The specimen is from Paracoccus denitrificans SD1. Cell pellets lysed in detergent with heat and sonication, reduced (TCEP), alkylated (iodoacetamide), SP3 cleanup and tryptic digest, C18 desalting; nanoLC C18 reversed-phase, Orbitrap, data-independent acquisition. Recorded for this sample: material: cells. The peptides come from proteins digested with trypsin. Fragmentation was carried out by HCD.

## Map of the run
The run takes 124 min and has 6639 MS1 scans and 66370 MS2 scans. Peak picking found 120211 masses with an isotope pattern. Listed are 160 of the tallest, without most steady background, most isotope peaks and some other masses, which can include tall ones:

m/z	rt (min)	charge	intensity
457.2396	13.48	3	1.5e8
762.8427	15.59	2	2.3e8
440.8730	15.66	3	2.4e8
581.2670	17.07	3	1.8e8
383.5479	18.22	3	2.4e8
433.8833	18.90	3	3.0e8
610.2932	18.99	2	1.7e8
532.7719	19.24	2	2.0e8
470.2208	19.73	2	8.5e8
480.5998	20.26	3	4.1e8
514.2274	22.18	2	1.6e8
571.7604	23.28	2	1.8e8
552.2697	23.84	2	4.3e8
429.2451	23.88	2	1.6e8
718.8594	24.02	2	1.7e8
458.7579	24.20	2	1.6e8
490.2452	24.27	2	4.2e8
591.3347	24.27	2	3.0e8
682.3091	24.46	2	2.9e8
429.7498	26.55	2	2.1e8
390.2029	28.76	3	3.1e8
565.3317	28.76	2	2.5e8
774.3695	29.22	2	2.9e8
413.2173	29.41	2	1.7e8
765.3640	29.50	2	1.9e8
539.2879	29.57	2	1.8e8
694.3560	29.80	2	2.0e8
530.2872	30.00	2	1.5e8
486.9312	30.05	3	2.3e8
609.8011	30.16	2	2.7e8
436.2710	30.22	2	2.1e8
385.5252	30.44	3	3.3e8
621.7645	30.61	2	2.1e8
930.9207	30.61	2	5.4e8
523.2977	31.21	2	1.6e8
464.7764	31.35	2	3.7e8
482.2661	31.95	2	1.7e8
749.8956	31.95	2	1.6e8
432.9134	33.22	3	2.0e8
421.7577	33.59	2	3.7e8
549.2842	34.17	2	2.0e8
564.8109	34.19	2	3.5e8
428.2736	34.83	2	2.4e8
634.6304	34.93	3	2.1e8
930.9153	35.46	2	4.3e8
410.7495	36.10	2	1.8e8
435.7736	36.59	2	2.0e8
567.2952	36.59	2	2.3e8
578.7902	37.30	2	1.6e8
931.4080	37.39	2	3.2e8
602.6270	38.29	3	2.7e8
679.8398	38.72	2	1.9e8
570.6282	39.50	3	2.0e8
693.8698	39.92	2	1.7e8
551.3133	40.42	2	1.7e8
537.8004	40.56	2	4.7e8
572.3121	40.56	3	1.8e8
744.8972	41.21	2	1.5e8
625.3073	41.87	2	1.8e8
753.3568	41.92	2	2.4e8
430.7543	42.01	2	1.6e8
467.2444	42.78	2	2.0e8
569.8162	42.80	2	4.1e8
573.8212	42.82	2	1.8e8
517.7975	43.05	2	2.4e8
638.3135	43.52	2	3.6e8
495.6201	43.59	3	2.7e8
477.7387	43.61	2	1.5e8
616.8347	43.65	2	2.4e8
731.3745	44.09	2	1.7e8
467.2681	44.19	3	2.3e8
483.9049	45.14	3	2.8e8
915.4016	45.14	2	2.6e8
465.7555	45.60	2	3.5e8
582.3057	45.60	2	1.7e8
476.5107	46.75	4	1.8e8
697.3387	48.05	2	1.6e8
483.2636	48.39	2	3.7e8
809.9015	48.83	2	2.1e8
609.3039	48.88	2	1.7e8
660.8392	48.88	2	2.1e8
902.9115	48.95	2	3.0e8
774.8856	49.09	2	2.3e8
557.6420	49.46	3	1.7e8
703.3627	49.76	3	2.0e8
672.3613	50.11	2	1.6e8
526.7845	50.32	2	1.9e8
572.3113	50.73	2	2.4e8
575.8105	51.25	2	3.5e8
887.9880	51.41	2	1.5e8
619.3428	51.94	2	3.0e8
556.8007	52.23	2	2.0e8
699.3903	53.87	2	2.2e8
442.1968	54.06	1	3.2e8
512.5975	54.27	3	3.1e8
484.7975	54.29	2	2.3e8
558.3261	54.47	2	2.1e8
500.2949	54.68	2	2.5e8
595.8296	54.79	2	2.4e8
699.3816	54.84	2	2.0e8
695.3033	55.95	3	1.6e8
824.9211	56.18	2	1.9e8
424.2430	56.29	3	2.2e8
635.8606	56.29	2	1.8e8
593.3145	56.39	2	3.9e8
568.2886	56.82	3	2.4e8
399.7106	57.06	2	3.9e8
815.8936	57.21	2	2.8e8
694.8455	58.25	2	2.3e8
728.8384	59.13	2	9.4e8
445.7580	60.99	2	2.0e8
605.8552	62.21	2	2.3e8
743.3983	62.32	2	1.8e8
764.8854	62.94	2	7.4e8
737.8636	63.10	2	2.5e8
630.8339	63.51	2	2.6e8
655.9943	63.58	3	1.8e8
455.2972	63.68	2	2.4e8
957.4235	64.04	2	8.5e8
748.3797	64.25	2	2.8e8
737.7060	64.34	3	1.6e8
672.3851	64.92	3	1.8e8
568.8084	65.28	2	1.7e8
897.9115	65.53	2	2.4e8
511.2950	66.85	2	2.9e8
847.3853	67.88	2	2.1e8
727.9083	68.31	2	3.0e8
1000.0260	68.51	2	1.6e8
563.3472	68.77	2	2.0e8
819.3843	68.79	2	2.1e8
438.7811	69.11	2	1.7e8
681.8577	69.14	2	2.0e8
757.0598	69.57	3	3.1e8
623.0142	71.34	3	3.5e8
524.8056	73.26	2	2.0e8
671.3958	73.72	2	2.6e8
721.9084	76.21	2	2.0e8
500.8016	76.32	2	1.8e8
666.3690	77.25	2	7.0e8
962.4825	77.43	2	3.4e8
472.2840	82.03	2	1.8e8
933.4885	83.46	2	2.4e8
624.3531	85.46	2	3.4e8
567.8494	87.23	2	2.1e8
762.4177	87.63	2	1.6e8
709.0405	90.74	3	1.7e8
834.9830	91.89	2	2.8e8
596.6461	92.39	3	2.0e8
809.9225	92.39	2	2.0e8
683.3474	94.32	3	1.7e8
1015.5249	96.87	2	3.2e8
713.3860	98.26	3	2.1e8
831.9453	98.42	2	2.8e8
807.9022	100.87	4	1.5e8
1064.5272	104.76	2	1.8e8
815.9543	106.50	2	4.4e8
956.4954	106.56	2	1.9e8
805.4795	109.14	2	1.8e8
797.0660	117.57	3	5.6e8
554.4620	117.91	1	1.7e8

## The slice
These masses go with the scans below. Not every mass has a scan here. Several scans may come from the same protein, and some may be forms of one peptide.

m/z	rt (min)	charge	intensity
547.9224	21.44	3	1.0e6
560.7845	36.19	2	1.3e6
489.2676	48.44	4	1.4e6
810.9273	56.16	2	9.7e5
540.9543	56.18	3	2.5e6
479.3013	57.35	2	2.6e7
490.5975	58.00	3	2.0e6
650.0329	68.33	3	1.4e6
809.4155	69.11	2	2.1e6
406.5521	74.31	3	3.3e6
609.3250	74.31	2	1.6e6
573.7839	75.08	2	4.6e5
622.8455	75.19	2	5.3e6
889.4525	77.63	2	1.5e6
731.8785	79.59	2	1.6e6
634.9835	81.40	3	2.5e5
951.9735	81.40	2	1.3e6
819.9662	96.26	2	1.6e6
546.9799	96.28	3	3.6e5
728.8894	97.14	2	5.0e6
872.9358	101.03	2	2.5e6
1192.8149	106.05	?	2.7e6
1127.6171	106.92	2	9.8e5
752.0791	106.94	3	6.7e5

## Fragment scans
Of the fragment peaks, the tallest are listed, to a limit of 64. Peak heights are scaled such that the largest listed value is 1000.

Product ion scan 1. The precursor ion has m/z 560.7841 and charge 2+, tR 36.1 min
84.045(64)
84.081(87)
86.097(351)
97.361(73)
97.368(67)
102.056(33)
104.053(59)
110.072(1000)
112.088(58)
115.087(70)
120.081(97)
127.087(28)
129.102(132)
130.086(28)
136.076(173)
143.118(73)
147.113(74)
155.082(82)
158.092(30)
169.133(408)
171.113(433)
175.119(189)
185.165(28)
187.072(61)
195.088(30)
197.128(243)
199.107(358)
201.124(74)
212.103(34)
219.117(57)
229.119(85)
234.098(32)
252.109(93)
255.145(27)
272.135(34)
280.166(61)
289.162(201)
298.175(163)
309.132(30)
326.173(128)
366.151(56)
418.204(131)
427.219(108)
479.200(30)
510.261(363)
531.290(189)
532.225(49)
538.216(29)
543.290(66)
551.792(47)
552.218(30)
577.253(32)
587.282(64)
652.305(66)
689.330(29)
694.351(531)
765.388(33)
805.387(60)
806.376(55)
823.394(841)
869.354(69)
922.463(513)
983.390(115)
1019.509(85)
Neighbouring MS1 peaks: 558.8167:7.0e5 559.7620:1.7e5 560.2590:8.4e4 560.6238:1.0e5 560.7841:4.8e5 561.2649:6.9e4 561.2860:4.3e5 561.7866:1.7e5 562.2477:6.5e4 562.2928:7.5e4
Putative peptide: TPVEYLENR (confidence 99%)
Protein: MOSC domain containing protein (Pden_4456, A1BAH6)
Fragment matches: 84.045 -> Imm-E-H2O | 86.097 -> Imm-L/I | 102.056 -> Imm-E | 112.088 -> Imm-R-NH3 | 136.076 -> Imm-Y | 158.092 -> y1-NH3 | 169.133 -> int(PV-CO) | 171.113 -> a2 | 175.119 -> y1 | 197.128 -> int(PV) | 199.107 -> b2 | 201.124 -> int(VE-CO) | 229.119 -> int(VE) | 272.135 -> y2-NH3 | 280.166 -> b3-H2O | 289.162 -> y2 | 298.175 -> b3 | 326.173 -> int(PVE) | 418.204 -> y3 | 427.219 -> b4 | 510.261 -> y8 2+ | 531.290 -> y4 | 694.351 -> y5 | 805.387 -> y6-H2O | 823.394 -> y6 | 922.463 -> y7 | 1019.509 -> y8

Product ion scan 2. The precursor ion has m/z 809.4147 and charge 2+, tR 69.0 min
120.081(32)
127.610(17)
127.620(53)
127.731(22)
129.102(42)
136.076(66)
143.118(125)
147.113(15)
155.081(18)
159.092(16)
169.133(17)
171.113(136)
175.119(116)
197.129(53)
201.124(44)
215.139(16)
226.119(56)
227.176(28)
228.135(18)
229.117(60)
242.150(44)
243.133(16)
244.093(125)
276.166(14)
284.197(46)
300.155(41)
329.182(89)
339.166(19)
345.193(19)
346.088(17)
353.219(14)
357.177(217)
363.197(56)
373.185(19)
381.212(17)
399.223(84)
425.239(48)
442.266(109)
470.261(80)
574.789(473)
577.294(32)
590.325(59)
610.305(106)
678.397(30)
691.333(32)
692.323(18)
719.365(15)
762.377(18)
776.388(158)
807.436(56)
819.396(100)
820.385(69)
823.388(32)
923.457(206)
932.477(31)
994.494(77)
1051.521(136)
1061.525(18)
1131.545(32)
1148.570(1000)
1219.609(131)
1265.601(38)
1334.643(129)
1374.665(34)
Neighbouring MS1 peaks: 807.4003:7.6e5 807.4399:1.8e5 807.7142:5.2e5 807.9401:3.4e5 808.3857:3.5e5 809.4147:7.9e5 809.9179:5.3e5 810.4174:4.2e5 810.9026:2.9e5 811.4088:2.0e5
Putative peptide: GLLDAPGAFGENISTR (confidence 99%)
Protein: MOSC domain containing protein (Pden_4456, A1BAH6)
Fragment matches: 120.081 -> Imm-F | 143.118 -> a2 | 155.081 -> int(PG) | 171.113 -> b2 | 175.119 -> y1 | 201.124 -> int(IS) | 226.119 -> int(APG) | 227.176 -> int(LL) | 228.135 -> int(NI) | 229.117 -> int(LD) | 244.093 -> int(EN) | 276.166 -> y2 | 284.197 -> b3 | 300.155 -> int(LDA) | 339.166 -> int(ENI-H2O) | 357.177 -> int(ENI) | 363.197 -> y3 | 373.185 -> int(PGAF) | 381.212 -> b4-H2O | 399.223 -> b4 | 442.266 -> a5 | 470.261 -> b5 | 574.789 -> y11 2+ | 590.325 -> y5 | 610.305 -> y12 2+ | 719.365 -> y6 | 776.388 -> y7 | 923.457 -> y8 | 994.494 -> y9 | 1051.521 -> y10 | 1131.545 -> y11-NH3 | 1148.570 -> y11 | 1219.609 -> y12 | 1334.643 -> y13

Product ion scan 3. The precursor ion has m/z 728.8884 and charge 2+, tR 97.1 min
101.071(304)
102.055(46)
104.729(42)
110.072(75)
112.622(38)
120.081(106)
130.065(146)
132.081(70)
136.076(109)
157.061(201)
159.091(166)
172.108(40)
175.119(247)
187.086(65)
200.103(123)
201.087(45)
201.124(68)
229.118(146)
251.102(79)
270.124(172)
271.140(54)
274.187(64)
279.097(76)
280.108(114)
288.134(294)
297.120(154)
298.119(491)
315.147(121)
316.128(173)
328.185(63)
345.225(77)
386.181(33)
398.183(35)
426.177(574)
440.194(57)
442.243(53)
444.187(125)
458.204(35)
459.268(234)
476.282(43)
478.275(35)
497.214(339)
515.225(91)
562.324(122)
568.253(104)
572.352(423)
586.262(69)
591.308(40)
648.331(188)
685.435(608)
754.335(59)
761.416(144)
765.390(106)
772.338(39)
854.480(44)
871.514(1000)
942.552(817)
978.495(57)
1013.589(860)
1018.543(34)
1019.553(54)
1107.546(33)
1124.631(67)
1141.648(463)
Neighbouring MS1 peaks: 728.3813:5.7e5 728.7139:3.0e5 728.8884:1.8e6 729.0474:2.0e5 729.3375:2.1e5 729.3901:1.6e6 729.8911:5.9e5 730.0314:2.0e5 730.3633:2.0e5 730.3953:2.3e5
Putative peptide: EWQAAWLLNAVR (confidence 99%)
Protein: Deoxyribose-phosphate aldolase (Pden_3897, A1B8W9)
Fragment matches: 101.071 -> Imm-Q | 102.055 -> a1 | 159.091 -> Imm-W | 172.108 -> int(QA-CO) | 175.119 -> y1 | 200.103 -> int(QA) | 271.140 -> int(QAA) | 274.187 -> y2 | 288.134 -> a2 | 298.119 -> b2-H2O | 315.147 -> int(WQ) | 316.128 -> b2 | 345.225 -> y3 | 386.181 -> int(WQA) | 426.177 -> b3-H2O | 442.243 -> y4-NH3 | 444.187 -> b3 | 459.268 -> y4 | 497.214 -> b4-H2O | 515.225 -> b4 | 568.253 -> b5-H2O | 572.352 -> y5 | 586.262 -> b5 | 685.435 -> y6 | 754.335 -> b6-H2O | 772.338 -> b6 | 854.480 -> y7-NH3 | 871.514 -> y7 | 942.552 -> y8 | 1013.589 -> y9 | 1124.631 -> y10-NH3 | 1141.648 -> y10

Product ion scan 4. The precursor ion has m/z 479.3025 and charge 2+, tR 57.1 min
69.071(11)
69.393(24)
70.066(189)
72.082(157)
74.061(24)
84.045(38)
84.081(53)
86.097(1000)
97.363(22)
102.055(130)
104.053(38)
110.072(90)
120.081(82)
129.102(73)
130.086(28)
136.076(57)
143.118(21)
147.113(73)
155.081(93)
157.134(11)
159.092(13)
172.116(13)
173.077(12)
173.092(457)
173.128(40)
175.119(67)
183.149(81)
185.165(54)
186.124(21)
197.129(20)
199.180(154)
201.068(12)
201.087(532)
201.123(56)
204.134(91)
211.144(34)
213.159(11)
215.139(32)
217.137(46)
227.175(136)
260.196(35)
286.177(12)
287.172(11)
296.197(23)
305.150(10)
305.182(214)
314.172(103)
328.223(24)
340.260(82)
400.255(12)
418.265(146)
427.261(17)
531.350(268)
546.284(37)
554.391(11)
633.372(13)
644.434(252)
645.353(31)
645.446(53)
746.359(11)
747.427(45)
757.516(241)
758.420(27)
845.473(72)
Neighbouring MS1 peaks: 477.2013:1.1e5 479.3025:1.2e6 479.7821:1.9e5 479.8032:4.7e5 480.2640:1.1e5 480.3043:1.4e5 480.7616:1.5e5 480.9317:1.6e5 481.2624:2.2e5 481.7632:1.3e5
Putative peptide: AEIILLTGK (confidence 99%)
Protein: MOSC domain containing protein (Pden_4456, A1BAH6)
Fragment matches: 74.061 -> Imm-T | 84.045 -> Imm-E-H2O | 84.081 -> Imm-K-NH3 | 86.097 -> Imm-L/I | 102.055 -> Imm-E | 129.102 -> y1-H2O | 130.086 -> y1-NH3 | 147.113 -> y1 | 173.092 -> a2 | 186.124 -> y2-H2O | 197.129 -> int(LT-H2O) | 199.180 -> int(II-CO) | 201.087 -> b2 | 201.123 -> y4-NH3 2+ | 204.134 -> y2 | 215.139 -> int(LT) | 227.175 -> int(II) | 286.177 -> a3 | 287.172 -> y3-H2O | 305.182 -> y3 | 314.172 -> b3 | 328.223 -> int(LLT) | 340.260 -> int(IIL) | 400.255 -> y4-H2O | 418.265 -> y4 | 531.350 -> y5 | 644.434 -> y6 | 757.516 -> y7

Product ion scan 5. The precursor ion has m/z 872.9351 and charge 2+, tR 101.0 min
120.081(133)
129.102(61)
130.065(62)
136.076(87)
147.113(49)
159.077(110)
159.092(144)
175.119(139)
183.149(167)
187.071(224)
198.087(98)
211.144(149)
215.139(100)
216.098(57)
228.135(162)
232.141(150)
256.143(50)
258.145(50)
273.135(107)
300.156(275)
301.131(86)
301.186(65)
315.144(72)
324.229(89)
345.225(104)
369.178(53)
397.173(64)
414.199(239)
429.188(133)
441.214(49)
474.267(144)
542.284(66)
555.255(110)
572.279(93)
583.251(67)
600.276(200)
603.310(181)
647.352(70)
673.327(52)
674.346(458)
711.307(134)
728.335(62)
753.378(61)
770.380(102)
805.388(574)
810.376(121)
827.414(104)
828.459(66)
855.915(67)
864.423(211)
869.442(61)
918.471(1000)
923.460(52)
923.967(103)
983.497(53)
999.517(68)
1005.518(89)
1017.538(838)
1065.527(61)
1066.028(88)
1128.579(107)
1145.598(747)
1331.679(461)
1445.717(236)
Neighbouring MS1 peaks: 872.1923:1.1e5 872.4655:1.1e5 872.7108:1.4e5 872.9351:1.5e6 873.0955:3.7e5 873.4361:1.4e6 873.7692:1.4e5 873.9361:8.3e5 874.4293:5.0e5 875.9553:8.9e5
Putative peptide: DALNWQVLMAEELGR (confidence 99%)
Protein: Deoxyribose-phosphate aldolase (Pden_3897, A1B8W9)
Fragment matches: 159.077 -> a2 | 159.092 -> Imm-W | 175.119 -> y1 | 187.071 -> b2 | 228.135 -> int(LN) | 232.141 -> y2 | 273.135 -> int(NW-CO) | 300.156 -> b3 | 301.131 -> int(NW) | 315.144 -> int(WQ) | 345.225 -> y3 | 397.173 -> b4-NH3 | 414.199 -> b4 | 429.188 -> int(NWQ) | 474.267 -> y4 | 572.279 -> a5 | 583.251 -> b5-NH3 | 600.276 -> b5 | 603.310 -> y5 | 674.346 -> y6 | 711.307 -> b6-NH3 | 728.335 -> b6 | 805.388 -> y7 | 810.376 -> b7-NH3 | 864.423 -> parent-NH3 2+ | 918.471 -> y8 | 923.460 -> b8-NH3 | 1017.538 -> y9 | 1128.579 -> y10-NH3 | 1145.598 -> y10 | 1331.679 -> y11 | 1445.717 -> y12
Probably mixed in: ASGLPLLVDGDTGYGEALNVMHMVR, charge 3, m/z 872.44; its peaks: 216.098 -> b3 | 542.284 -> y4 | 673.327 -> y5 | 999.517 -> y8

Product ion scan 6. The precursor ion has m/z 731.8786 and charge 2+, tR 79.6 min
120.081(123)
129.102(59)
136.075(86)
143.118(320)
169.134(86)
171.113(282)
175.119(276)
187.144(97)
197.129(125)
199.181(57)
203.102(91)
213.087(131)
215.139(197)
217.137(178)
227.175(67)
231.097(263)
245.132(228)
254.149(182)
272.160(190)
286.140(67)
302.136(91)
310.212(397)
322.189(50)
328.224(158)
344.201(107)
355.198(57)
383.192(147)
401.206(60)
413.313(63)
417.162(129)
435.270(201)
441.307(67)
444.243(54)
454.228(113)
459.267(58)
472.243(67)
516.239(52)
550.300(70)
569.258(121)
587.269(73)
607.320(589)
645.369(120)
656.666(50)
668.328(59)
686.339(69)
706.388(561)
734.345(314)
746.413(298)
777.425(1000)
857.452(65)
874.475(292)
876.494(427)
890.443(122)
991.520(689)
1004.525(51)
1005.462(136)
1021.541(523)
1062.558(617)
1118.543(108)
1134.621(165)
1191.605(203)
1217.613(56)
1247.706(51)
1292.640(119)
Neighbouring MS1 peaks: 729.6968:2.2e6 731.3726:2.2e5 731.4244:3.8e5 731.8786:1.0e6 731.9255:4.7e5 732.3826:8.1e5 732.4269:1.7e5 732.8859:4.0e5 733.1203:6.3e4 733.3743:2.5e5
Putative peptide: GLTEADVAVGDIFR (confidence 99%)
Protein: MOSC domain containing protein (Pden_4456, A1BAH6)
Fragment matches: 120.081 -> Imm-F | 143.118 -> a2 | 171.113 -> b2 | 175.119 -> y1 | 187.144 -> int(LT-CO) | 197.129 -> int(LT-H2O) | 203.102 -> int(TE-CO) | 213.087 -> int(TE-H2O) | 215.139 -> int(LT) | 231.097 -> int(TE) | 254.149 -> b3-H2O | 272.160 -> b3 | 286.140 -> int(ADV) | 302.136 -> int(TEA) | 322.189 -> y2 | 383.192 -> b4-H2O | 401.206 -> b4 | 417.162 -> int(TEAD) | 435.270 -> y3 | 444.243 -> a5 | 454.228 -> b5-H2O | 472.243 -> b5 | 550.300 -> y4 | 569.258 -> b6-H2O | 587.269 -> b6 | 607.320 -> y5 | 668.328 -> b7-H2O | 686.339 -> b7 | 706.388 -> y6 | 777.425 -> y7 | 876.494 -> y8 | 991.520 -> y9 | 1062.558 -> y10 | 1191.605 -> y11 | 1292.640 -> y12
Probably mixed in: LMVLDGVPFDEAR, charge 2, m/z 731.37; its peaks: 245.132 -> b2 | 344.201 -> b3 | 734.345 -> y6 | 890.443 -> y8 | 1005.462 -> y9 | 1118.543 -> y10 | 1217.613 -> y11

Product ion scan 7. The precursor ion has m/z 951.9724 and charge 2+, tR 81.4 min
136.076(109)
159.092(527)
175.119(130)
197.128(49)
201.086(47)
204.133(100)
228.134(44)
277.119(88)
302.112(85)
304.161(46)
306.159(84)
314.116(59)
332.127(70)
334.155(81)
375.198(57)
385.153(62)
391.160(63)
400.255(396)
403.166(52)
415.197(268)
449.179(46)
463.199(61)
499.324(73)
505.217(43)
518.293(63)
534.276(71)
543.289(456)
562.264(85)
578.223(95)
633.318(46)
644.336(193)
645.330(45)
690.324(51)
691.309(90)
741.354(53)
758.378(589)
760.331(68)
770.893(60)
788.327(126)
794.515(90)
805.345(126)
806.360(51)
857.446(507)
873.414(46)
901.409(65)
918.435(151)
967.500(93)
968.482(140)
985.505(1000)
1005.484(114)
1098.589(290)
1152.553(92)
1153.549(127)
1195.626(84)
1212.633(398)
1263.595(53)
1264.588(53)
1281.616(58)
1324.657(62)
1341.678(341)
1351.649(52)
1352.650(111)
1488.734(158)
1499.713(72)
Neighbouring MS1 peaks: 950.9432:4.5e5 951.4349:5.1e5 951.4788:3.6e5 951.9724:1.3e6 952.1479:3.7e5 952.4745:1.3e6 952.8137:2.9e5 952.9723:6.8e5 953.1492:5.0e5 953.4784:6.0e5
Putative peptide: LDWFENIQVNTPAAER (confidence 99%)
Protein: Deoxyribose-phosphate aldolase (Pden_3897, A1B8W9)
Fragment matches: 159.092 -> Imm-W | 175.119 -> y1 | 201.086 -> int(AE) | 228.134 -> int(NI) | 277.119 -> int(FE) | 302.112 -> int(DW) | 304.161 -> y2 | 306.159 -> int(WF-CO) | 334.155 -> int(WF) | 375.198 -> y3 | 391.160 -> int(FEN) | 415.197 -> b3 | 449.179 -> int(DWF) | 463.199 -> int(WFE) | 543.289 -> y5 | 562.264 -> b4 | 578.223 -> int(DWFE) | 644.336 -> y6 | 691.309 -> b5 | 741.354 -> y7-NH3 | 758.378 -> y7 | 788.327 -> b6-NH3 | 805.345 -> b6 | 857.446 -> y8 | 901.409 -> b7-NH3 | 918.435 -> b7 | 967.500 -> y9-H2O | 968.482 -> y9-NH3 | 985.505 -> y9 | 1098.589 -> y10 | 1212.633 -> y11 | 1324.657 -> y12-NH3 | 1341.678 -> y12 | 1488.734 -> y13
Probably mixed in: EMAAFAQFGSDLDAATQK, charge 2, m/z 950.94; its peaks: 332.127 -> b3 | 403.166 -> b4 | 518.293 -> y5 | 633.318 -> y6 | 1005.484 -> y10 | 1152.553 -> y11 | 1351.649 -> y13

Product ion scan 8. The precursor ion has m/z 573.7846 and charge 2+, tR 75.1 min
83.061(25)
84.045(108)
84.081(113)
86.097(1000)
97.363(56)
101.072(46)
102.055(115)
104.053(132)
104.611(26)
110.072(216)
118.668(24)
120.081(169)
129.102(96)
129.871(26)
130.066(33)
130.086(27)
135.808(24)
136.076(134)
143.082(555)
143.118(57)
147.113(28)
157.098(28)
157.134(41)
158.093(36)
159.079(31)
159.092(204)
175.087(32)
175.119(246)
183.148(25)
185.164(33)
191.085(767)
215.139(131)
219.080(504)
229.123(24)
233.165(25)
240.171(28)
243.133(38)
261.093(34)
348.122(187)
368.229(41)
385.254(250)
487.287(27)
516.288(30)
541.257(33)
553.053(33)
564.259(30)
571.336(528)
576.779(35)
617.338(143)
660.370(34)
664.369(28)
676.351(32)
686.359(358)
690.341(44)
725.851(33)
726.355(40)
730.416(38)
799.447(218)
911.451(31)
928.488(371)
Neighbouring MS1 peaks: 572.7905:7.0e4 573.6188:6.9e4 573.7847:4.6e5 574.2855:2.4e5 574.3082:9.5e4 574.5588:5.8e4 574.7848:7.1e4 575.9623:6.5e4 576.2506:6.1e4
Putative peptide: SMEIDWPLR (confidence 99%)
Protein: D-isomer specific 2-hydroxyacid dehydrogenase, NAD-binding protein (Pden_4597, A1BAW6)
Fragment matches: 84.045 -> Imm-E-H2O | 86.097 -> Imm-L/I | 102.055 -> Imm-E | 104.053 -> Imm-M | 158.093 -> y1-NH3 | 159.092 -> Imm-W | 175.119 -> y1 | 191.085 -> a2 | 215.139 -> int(EI-CO) | 219.080 -> b2 | 243.133 -> int(EI) | 261.093 -> int(ME) | 348.122 -> b3 | 368.229 -> y3-NH3 | 385.254 -> y3 | 571.336 -> y4 | 686.359 -> y5 | 799.447 -> y6 | 928.488 -> y7

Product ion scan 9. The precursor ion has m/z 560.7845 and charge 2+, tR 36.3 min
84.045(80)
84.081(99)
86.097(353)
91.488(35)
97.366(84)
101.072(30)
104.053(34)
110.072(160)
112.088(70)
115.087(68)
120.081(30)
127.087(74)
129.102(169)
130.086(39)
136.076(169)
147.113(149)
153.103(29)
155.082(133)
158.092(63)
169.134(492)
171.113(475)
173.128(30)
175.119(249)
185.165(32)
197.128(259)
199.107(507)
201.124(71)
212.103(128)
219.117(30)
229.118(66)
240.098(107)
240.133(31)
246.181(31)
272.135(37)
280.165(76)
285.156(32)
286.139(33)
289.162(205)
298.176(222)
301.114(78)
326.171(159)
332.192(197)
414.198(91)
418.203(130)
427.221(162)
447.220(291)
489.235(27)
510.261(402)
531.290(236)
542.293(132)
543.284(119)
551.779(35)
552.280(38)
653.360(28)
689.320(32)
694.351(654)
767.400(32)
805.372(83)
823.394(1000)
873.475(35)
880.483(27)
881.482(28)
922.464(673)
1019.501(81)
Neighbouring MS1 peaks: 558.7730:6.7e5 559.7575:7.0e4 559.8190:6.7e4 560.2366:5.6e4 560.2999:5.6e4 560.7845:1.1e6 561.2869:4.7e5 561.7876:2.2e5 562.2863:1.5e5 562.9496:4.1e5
Same precursor as scan 1 and at about the same time. Recurring here: scan 1's y1, y2, y3, y4, y5, y6, y7 and y8 2+.
Putative peptide: TPVEYLENR (confidence 99%)
Protein: MOSC domain containing protein (Pden_4456, A1BAH6)
Fragment matches: 84.045 -> Imm-E-H2O | 86.097 -> Imm-L/I | 112.088 -> Imm-R-NH3 | 136.076 -> Imm-Y | 158.092 -> y1-NH3 | 169.134 -> int(PV-CO) | 171.113 -> a2 | 175.119 -> y1 | 197.128 -> int(PV) | 199.107 -> b2 | 201.124 -> int(VE-CO) | 229.118 -> int(VE) | 272.135 -> y2-NH3 | 280.165 -> b3-H2O | 289.162 -> y2 | 298.176 -> b3 | 326.171 -> int(PVE) | 418.203 -> y3 | 427.221 -> b4 | 489.235 -> int(PVEY) | 510.261 -> y8 2+ | 531.290 -> y4 | 551.779 -> parent-H2O 2+ | 552.280 -> parent-H2O 2+ iso1 | 694.351 -> y5 | 823.394 -> y6 | 922.464 -> y7

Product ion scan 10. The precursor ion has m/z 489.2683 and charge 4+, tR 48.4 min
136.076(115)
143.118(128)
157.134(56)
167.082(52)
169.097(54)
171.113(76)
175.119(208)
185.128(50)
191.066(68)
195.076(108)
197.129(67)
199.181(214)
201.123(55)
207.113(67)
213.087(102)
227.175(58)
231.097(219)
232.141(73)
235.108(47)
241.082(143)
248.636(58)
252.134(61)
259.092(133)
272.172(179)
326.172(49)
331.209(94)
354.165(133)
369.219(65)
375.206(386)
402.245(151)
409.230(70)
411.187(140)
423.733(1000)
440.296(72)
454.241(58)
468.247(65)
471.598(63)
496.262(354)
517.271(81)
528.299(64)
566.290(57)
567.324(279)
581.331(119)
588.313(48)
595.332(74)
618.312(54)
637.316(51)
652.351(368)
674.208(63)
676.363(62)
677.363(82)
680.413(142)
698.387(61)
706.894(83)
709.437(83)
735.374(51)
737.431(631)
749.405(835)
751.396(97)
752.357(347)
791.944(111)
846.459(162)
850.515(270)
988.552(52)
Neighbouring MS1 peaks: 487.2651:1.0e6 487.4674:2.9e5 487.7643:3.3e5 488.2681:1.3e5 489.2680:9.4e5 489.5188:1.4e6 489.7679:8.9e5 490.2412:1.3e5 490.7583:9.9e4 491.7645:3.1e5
Putative peptide: EELGLLRPAEPPGVSHPR (confidence 99%)
Protein: MOSC domain containing protein (Pden_4456, A1BAH6)
Fragment matches: 143.118 -> int(LG-CO) | 169.097 -> int(PA) | 171.113 -> int(LG) | 175.119 -> y1 | 199.181 -> int(LL-CO) | 227.175 -> int(LL) | 231.097 -> a2 | 241.082 -> b2-H2O | 248.636 -> y4 2+ | 252.134 -> int(PPG) | 259.092 -> b2 | 272.172 -> y2 | 354.165 -> b3-H2O | 375.206 -> y7 2+ | 409.230 -> y3 | 411.187 -> b4-H2O | 423.733 -> y8 2+ | 440.296 -> int(GLLR) | 454.241 -> int(RPAE) | 471.598 -> y13 3+ | 496.262 -> y4 | 528.299 -> y15 3+ | 595.332 -> y5 | 652.351 -> y6 | 706.894 -> y13 2+ | 749.405 -> y7 | 791.944 -> y15 2+ | 846.459 -> y8

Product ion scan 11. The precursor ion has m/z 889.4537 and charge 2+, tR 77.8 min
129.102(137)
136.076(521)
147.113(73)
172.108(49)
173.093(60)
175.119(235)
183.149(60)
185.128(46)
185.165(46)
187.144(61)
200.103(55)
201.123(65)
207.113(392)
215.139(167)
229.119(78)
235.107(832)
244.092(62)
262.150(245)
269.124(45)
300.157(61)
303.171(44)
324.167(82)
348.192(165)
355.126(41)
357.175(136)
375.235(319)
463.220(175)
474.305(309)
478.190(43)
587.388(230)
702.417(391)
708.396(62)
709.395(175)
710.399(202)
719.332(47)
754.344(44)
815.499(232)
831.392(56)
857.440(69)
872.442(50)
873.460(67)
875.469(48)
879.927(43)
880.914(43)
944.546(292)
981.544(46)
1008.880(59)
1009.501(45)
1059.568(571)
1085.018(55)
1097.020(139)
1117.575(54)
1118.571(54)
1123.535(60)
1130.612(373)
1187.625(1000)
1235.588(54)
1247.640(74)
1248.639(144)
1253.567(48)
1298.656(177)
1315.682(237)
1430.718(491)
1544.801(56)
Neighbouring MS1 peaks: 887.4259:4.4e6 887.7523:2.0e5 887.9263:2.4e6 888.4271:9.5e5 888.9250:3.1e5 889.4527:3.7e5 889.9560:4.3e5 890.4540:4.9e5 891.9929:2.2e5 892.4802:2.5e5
Putative peptide: YALDQGADEIDIVISR (confidence 99%)
Protein: Deoxyribose-phosphate aldolase (Pden_3897, A1B8W9)
Fragment matches: 136.076 -> Imm-Y | 175.119 -> y1 | 185.128 -> int(AL) | 201.123 -> int(IS) | 207.113 -> a2 | 229.119 -> int(LD) | 235.107 -> b2 | 244.092 -> int(DQ) | 262.150 -> y2 | 300.157 -> int(ALD) | 348.192 -> b3 | 357.175 -> int(LDQ) | 375.235 -> y3 | 463.220 -> b4 | 474.305 -> y4 | 587.388 -> y5 | 702.417 -> y6 | 719.332 -> b7 | 815.499 -> y7 | 944.546 -> y8 | 1059.568 -> y9 | 1130.612 -> y10 | 1187.625 -> y11 | 1298.656 -> y12-NH3 | 1315.682 -> y12 | 1430.718 -> y13

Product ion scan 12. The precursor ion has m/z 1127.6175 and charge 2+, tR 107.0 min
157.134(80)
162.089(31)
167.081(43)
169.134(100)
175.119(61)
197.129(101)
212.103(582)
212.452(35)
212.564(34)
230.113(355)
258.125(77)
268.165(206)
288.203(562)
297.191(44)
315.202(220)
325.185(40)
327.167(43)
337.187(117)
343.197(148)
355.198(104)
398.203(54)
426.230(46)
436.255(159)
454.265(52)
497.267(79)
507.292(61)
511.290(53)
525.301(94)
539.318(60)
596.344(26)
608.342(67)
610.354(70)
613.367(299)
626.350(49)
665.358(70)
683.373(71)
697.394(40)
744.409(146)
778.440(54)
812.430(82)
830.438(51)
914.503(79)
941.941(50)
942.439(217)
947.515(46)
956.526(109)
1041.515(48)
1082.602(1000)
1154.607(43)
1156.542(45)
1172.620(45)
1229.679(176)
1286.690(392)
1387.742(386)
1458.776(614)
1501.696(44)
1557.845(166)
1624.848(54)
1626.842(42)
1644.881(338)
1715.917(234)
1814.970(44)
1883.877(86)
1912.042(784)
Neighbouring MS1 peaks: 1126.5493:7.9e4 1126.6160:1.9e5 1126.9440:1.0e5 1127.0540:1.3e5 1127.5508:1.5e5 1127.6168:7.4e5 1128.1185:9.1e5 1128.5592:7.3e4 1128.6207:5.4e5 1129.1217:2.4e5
Putative peptide: GTAIPVASVATGFPAGLMPLDLR (confidence 99%)
Protein: Deoxyribose-phosphate aldolase (Pden_3897, A1B8W9)
Fragment matches: 169.134 -> int(PV-CO) | 175.119 -> y1 | 197.129 -> int(PV) | 212.103 -> b3-H2O | 230.113 -> b3 | 268.165 -> int(PVA) | 288.203 -> y2 | 315.202 -> a4 | 325.185 -> b4-H2O | 343.197 -> b4 | 355.198 -> int(PVAS) | 454.265 -> int(PVASV) | 525.301 -> int(PVASVA) | 539.318 -> b6 | 596.344 -> y5-NH3 | 610.354 -> b7 | 613.367 -> y5 | 697.394 -> b8 | 744.409 -> y6 | 778.440 -> b9-H2O | 914.503 -> y8 | 947.515 -> y19-H2O 2+ | 956.526 -> y19 2+ | 1082.602 -> y10 | 1154.607 -> b13-H2O | 1172.620 -> b13 | 1229.679 -> y11 | 1286.690 -> y12 | 1387.742 -> y13 | 1458.776 -> y14 | 1557.845 -> y15 | 1644.881 -> y16 | 1715.917 -> y17 | 1814.970 -> y18 | 1912.042 -> y19

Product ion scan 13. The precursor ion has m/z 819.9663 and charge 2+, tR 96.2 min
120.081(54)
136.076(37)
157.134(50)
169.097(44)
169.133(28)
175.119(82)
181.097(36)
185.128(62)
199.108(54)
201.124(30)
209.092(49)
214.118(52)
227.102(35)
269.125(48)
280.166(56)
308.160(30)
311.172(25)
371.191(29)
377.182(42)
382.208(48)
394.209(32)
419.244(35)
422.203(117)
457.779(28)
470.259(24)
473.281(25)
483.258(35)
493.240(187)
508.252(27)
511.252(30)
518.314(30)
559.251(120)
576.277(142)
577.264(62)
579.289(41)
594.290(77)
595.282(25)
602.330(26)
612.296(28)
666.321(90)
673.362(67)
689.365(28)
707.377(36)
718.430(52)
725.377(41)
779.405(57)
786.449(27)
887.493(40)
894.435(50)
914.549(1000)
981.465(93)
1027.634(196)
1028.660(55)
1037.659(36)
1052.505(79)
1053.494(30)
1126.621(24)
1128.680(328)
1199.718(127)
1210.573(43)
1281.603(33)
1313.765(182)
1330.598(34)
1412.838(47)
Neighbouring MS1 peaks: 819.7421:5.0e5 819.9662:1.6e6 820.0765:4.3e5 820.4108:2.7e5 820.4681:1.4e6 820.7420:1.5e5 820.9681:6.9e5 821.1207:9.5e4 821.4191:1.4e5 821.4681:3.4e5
Putative peptide: EPVNATLPVSLVMLR (confidence 99%)
Protein: Deoxyribose-phosphate aldolase (Pden_3897, A1B8W9)
Fragment matches: 175.119 -> y1 | 199.108 -> a2 | 201.124 -> int(SL) | 209.092 -> b2-H2O | 214.118 -> int(VN) | 227.102 -> b2 | 308.160 -> b3-H2O | 311.172 -> int(PVN) | 382.208 -> int(PVNA) | 419.244 -> y3 | 422.203 -> b4-H2O | 457.779 -> y8 2+ | 483.258 -> a5 | 493.240 -> b5-H2O | 511.252 -> b5 | 518.314 -> y4 | 594.290 -> b6-H2O | 612.296 -> b6 | 707.377 -> b7-H2O | 718.430 -> y6 | 725.377 -> b7 | 914.549 -> y8 | 1027.634 -> y9 | 1128.680 -> y10 | 1199.718 -> y11 | 1313.765 -> y12 | 1412.838 -> y13
Probably mixed in: TFHPELFEDVDPAATLAEINAR, charge 3, m/z 819.41; its peaks: 473.281 -> y4 | 602.330 -> y5 | 673.362 -> y6 | 786.449 -> y7 | 887.493 -> y8 | 1126.621 -> y11 | 1330.598 -> b11

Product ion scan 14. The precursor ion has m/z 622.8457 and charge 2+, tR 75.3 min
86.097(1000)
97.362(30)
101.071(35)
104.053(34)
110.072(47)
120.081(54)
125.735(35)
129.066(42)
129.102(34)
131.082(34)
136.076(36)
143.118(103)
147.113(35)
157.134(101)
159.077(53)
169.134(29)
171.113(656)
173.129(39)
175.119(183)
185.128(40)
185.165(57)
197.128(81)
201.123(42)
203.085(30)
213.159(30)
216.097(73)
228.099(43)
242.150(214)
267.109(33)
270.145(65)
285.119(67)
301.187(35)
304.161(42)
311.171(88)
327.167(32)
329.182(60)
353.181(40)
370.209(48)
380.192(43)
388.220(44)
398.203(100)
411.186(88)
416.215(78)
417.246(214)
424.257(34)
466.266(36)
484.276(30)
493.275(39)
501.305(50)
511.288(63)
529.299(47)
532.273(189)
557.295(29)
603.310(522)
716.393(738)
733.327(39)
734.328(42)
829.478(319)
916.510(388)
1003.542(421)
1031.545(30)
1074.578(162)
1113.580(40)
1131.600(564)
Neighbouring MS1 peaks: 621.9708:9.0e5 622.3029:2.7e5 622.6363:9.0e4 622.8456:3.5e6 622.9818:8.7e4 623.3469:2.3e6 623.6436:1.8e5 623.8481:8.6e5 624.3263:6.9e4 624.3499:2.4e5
Putative peptide: IGASSLLADIER (confidence 99%)
Protein: Deoxyribose-phosphate aldolase (Pden_3897, A1B8W9)
Fragment matches: 86.097 -> Imm-L/I | 101.071 -> int(GA-CO) | 129.066 -> int(GA) | 131.082 -> int(AS-CO) | 143.118 -> a2 | 157.134 -> int(LA-CO) | 159.077 -> int(AS) | 171.113 -> b2 | 173.129 -> int(SL-CO) | 175.119 -> y1 | 185.128 -> int(LA) | 201.123 -> int(SL) | 216.097 -> int(GAS) | 242.150 -> b3 | 301.187 -> a4 | 304.161 -> y2 | 311.171 -> b4-H2O | 329.182 -> b4 | 388.220 -> a5 | 398.203 -> b5-H2O | 416.215 -> b5 | 417.246 -> y3 | 501.305 -> a6 | 511.288 -> b6-H2O | 529.299 -> b6 | 532.273 -> y4 | 557.295 -> y11-H2O 2+ | 603.310 -> y5 | 716.393 -> y6 | 829.478 -> y7 | 916.510 -> y8 | 1003.542 -> y9 | 1074.578 -> y10 | 1113.580 -> y11-H2O | 1131.600 -> y11

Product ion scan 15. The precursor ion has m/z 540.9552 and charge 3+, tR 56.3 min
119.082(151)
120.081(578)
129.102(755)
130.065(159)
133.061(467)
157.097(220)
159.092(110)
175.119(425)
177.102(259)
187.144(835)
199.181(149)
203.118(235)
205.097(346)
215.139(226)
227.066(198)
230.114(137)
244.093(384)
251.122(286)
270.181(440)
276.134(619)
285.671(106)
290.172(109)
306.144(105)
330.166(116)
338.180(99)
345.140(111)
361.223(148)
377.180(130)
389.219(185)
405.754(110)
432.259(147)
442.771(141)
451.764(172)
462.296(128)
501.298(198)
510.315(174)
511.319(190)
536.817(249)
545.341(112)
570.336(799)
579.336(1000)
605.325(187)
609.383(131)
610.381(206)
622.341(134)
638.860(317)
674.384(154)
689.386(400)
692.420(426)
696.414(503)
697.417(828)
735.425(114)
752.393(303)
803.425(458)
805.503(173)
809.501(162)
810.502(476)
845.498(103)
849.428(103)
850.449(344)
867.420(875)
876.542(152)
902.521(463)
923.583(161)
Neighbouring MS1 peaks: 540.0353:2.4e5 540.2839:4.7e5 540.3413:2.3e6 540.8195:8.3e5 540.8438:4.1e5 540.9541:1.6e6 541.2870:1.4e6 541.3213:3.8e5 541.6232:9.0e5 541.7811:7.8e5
Putative peptide: DQTGFAVGFKPAGGLR (confidence 99%)
Protein: Deoxyribose-phosphate aldolase (Pden_3897, A1B8W9)
Fragment matches: 120.081 -> Imm-F | 175.119 -> y1 | 227.066 -> b2-NH3 | 244.093 -> b2 | 285.671 -> y6 2+ | 306.144 -> int(TGF) | 345.140 -> b3 | 377.180 -> int(TGFA) | 432.259 -> int(VGFK) | 451.764 -> y9 2+ | 501.298 -> y10 2+ | 536.817 -> y11 2+ | 570.336 -> y6 | 638.860 -> y13 2+ | 689.386 -> y14 2+ | 845.498 -> y8 | 902.521 -> y9
Probably mixed in: GFAILPGHLR, charge 2, m/z 540.82; its peaks: 205.097 -> b2 | 276.134 -> b3 | 389.219 -> b4 | 579.336 -> y5 | 692.420 -> y6 | 805.503 -> y7 | 876.542 -> y8

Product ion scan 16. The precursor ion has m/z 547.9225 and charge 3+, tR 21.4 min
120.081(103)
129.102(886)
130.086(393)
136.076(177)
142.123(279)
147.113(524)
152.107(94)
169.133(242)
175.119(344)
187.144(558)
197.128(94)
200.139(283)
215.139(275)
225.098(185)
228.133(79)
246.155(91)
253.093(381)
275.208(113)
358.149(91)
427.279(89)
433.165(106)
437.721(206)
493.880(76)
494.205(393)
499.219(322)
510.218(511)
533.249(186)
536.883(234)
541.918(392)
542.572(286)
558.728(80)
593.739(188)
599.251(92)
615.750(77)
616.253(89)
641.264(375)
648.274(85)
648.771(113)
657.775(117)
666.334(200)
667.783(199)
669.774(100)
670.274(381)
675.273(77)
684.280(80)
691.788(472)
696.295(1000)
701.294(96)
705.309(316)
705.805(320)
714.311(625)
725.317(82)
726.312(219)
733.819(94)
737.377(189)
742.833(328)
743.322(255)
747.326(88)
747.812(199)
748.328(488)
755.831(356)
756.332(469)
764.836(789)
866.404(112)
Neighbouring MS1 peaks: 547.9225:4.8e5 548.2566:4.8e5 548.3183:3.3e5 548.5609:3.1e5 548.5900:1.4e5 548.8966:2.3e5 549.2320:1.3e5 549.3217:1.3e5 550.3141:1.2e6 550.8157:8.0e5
Putative peptide: no reliable match

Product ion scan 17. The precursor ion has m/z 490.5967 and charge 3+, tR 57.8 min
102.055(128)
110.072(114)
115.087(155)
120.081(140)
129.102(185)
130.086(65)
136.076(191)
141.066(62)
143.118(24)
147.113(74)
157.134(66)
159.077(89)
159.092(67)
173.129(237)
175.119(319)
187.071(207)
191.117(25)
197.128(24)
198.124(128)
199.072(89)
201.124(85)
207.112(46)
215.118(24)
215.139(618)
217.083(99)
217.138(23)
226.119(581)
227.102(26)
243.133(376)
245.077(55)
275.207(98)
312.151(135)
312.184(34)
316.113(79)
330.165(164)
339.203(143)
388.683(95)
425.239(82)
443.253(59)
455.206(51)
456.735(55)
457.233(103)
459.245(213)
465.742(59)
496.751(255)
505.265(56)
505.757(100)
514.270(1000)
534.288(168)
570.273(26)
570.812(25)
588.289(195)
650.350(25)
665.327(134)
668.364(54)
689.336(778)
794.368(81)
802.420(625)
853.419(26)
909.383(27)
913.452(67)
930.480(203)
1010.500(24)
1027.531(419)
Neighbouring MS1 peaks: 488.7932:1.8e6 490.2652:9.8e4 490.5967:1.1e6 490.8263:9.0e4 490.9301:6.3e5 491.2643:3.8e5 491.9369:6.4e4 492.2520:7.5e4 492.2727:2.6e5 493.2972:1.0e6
Putative peptide: IESLPQITEFHR (confidence 99%)
Protein: Transcriptional regulator, AsnC family (Pden_0410, A1AZ30)
Fragment matches: 102.055 -> Imm-E | 110.072 -> Imm-H | 120.081 -> Imm-F | 173.129 -> int(SL-CO) | 175.119 -> y1 | 198.124 -> int(PQ-CO) | 199.072 -> int(ES-H2O) | 201.124 -> int(SL) | 215.139 -> a2 | 217.083 -> int(ES) | 226.119 -> int(PQ) | 243.133 -> b2 | 330.165 -> b3 | 339.203 -> int(LPQ) | 425.239 -> b4-H2O | 443.253 -> b4 | 456.735 -> y7-H2O 2+ | 457.233 -> y7-NH3 2+ | 459.245 -> y3 | 465.742 -> y7 2+ | 505.265 -> y8-H2O 2+ | 505.757 -> y8-NH3 2+ | 514.270 -> y8 2+ | 570.273 -> y4-H2O | 570.812 -> y9 2+ | 588.289 -> y4 | 650.350 -> b6-H2O | 668.364 -> b6 | 689.336 -> y5 | 802.420 -> y6 | 913.452 -> y7-NH3 | 930.480 -> y7 | 1010.500 -> y8-NH3 | 1027.531 -> y8

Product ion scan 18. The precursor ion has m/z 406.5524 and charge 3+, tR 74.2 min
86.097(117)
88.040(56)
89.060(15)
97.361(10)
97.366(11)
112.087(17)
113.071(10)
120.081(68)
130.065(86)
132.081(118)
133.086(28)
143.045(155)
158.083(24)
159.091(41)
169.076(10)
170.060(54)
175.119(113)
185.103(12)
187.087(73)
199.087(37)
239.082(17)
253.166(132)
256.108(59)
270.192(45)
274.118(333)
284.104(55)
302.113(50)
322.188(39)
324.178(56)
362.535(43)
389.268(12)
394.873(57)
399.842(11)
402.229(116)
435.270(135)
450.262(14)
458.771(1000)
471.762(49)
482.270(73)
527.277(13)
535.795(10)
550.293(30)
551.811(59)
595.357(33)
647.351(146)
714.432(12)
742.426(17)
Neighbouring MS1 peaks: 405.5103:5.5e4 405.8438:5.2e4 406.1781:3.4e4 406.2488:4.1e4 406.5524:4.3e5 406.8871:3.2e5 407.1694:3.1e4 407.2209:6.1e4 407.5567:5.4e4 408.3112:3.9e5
Putative peptide: DWLRPDLFR (confidence 99%)
Protein: Deoxyribose-phosphate aldolase (Pden_3897, A1B8W9)
Fragment matches: 86.097 -> Imm-L/I | 88.040 -> a1 | 112.087 -> Imm-R-NH3 | 120.081 -> Imm-F | 159.091 -> Imm-W | 175.119 -> y1 | 270.192 -> int(LR) | 274.118 -> a2 | 284.104 -> b2-H2O | 302.113 -> b2 | 322.188 -> y2 | 324.178 -> y5 2+ | 402.229 -> y6 2+ | 435.270 -> y3 | 450.262 -> y7-NH3 2+ | 458.771 -> y7 2+ | 482.270 -> int(LRPD) | 550.293 -> y4 | 551.811 -> y8 2+ | 647.351 -> y5

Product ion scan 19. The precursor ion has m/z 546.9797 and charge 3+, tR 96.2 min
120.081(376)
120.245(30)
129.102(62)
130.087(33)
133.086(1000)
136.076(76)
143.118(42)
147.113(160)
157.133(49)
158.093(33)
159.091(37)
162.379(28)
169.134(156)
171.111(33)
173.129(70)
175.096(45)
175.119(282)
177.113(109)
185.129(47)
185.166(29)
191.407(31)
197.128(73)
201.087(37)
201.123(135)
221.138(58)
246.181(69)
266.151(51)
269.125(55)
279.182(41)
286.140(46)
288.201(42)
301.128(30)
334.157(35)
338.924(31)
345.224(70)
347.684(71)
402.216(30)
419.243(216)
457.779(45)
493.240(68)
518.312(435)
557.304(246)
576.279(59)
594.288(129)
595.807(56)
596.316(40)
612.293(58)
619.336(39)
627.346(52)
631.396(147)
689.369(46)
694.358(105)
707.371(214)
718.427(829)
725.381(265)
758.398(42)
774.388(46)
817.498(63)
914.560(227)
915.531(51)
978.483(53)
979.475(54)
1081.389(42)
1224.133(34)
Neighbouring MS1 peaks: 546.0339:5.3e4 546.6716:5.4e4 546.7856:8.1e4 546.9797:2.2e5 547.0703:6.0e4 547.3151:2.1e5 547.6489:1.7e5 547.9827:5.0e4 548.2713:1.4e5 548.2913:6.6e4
Same neutral mass as scan 13, at another charge and at about the same time. The peaks in common include scan 13's b6, b7, y1, y3, y4, y6, y8 and y8 2+.
Putative peptide: EPVNATLPVSLVMLR (confidence 99%)
Protein: Deoxyribose-phosphate aldolase (Pden_3897, A1B8W9)
Fragment matches: 158.093 -> y1-NH3 | 169.134 -> int(PV-CO) | 173.129 -> int(SL-CO) | 175.119 -> y1 | 197.128 -> int(PV) | 201.123 -> int(SL) | 288.201 -> y2 | 402.216 -> y3-NH3 | 419.243 -> y3 | 457.779 -> y8 2+ | 493.240 -> b5-H2O | 518.312 -> y4 | 594.288 -> b6-H2O | 612.293 -> b6 | 631.396 -> y5 | 707.371 -> b7-H2O | 718.427 -> y6 | 725.381 -> b7 | 817.498 -> y7 | 914.560 -> y8

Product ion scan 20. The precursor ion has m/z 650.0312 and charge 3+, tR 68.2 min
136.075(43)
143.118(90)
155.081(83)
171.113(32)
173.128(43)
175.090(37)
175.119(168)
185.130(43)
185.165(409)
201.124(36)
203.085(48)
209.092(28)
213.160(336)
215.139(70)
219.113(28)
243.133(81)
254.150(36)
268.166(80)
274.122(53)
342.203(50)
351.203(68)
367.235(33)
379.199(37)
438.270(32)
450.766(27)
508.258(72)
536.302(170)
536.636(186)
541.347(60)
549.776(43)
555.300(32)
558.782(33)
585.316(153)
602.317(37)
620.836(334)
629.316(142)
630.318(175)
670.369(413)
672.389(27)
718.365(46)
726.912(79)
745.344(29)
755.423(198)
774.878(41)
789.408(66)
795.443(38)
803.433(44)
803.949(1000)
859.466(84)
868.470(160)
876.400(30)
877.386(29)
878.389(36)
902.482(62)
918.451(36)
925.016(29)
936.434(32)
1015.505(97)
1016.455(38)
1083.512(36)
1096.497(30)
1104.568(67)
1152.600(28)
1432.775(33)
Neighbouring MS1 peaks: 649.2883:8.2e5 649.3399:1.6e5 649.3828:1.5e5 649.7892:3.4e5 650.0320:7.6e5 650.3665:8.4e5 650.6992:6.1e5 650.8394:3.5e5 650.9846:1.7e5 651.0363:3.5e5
Putative peptide: VLEPGIVAPGDRLELVDR (confidence 99%)
Protein: MOSC domain containing protein (Pden_4456, A1BAH6)
Fragment matches: 143.118 -> int(GI-CO) | 155.081 -> int(PG) | 171.113 -> int(GI) | 175.119 -> y1 | 185.165 -> a2 | 213.160 -> b2 | 215.139 -> int(LE-CO) | 243.133 -> int(LE) | 268.166 -> int(PGI) | 342.203 -> b3 | 367.235 -> int(PGIV) | 438.270 -> int(PGIVA) | 450.766 -> y7 2+ | 536.302 -> y15 3+ | 536.636 -> y15 3+ iso1 | 585.316 -> y10 2+ | 620.836 -> y11 2+ | 670.369 -> y12 2+ | 726.912 -> y13 2+ | 755.423 -> y14 2+ | 795.443 -> y15-NH3 2+ | 803.949 -> y15 2+ | 859.466 -> y16-H2O 2+ | 868.470 -> y16 2+ | 925.016 -> y17 2+ | 1152.600 -> y10-NH3

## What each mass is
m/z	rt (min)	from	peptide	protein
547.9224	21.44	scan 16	unknown	-
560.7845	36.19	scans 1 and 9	TPVEYLENR	MOSC domain containing protein (A1BAH6)
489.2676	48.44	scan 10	EELGLLRPAEPPGVSHPR	MOSC domain containing protein (A1BAH6)
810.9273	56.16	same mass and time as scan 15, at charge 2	DQTGFAVGFKPAGGLR	Deoxyribose-phosphate aldolase (A1B8W9)
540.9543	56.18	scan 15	DQTGFAVGFKPAGGLR	Deoxyribose-phosphate aldolase (A1B8W9)
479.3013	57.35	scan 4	AEIILLTGK	MOSC domain containing protein (A1BAH6)
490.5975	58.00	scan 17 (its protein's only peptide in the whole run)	IESLPQITEFHR	Transcriptional regulator, AsnC family (A1AZ30) (rests on one peptide)
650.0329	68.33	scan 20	VLEPGIVAPGDRLELVDR	MOSC domain containing protein (A1BAH6)
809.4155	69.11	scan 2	GLLDAPGAFGENISTR	MOSC domain containing protein (A1BAH6)
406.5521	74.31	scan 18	DWLRPDLFR	Deoxyribose-phosphate aldolase (A1B8W9)
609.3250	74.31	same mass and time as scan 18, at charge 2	DWLRPDLFR	Deoxyribose-phosphate aldolase (A1B8W9)
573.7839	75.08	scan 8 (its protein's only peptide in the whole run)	SMEIDWPLR	D-isomer specific 2-hydroxyacid dehydrogenase, NAD-binding protein (A1BAW6) (rests on one peptide)
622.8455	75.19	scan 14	IGASSLLADIER	Deoxyribose-phosphate aldolase (A1B8W9)
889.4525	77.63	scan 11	YALDQGADEIDIVISR	Deoxyribose-phosphate aldolase (A1B8W9)
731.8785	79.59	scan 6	GLTEADVAVGDIFR	MOSC domain containing protein (A1BAH6)
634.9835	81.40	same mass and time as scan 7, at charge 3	LDWFENIQVNTPAAER	Deoxyribose-phosphate aldolase (A1B8W9)
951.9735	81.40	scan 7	LDWFENIQVNTPAAER	Deoxyribose-phosphate aldolase (A1B8W9)
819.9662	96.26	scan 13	EPVNATLPVSLVMLR	Deoxyribose-phosphate aldolase (A1B8W9)
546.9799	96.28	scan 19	EPVNATLPVSLVMLR	Deoxyribose-phosphate aldolase (A1B8W9)
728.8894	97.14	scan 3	EWQAAWLLNAVR	Deoxyribose-phosphate aldolase (A1B8W9)
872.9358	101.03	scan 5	DALNWQVLMAEELGR	Deoxyribose-phosphate aldolase (A1B8W9)
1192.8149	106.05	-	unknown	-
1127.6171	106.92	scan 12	GTAIPVASVATGFPAGLMPLDLR	Deoxyribose-phosphate aldolase (A1B8W9)
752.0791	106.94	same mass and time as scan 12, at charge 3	GTAIPVASVATGFPAGLMPLDLR	Deoxyribose-phosphate aldolase (A1B8W9)

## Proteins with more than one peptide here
- Scans 1, 2, 4, 6, 9, 10 and 20: 6 peptides of MOSC domain containing protein (Pden_4456, A1BAH6). These scans cover residues 2-10, 70-96, 100-129 and 172-189 of its 250 residues.
- Scans 3, 5, 7, 11, 12, 13, 14, 15, 18 and 19: 9 peptides of Deoxyribose-phosphate aldolase (Pden_3897, A1B8W9). These scans cover residues 12-27, 41-52, 113-135, 141-156, 220-234, 241-256 and 260-295 of its 314 residues.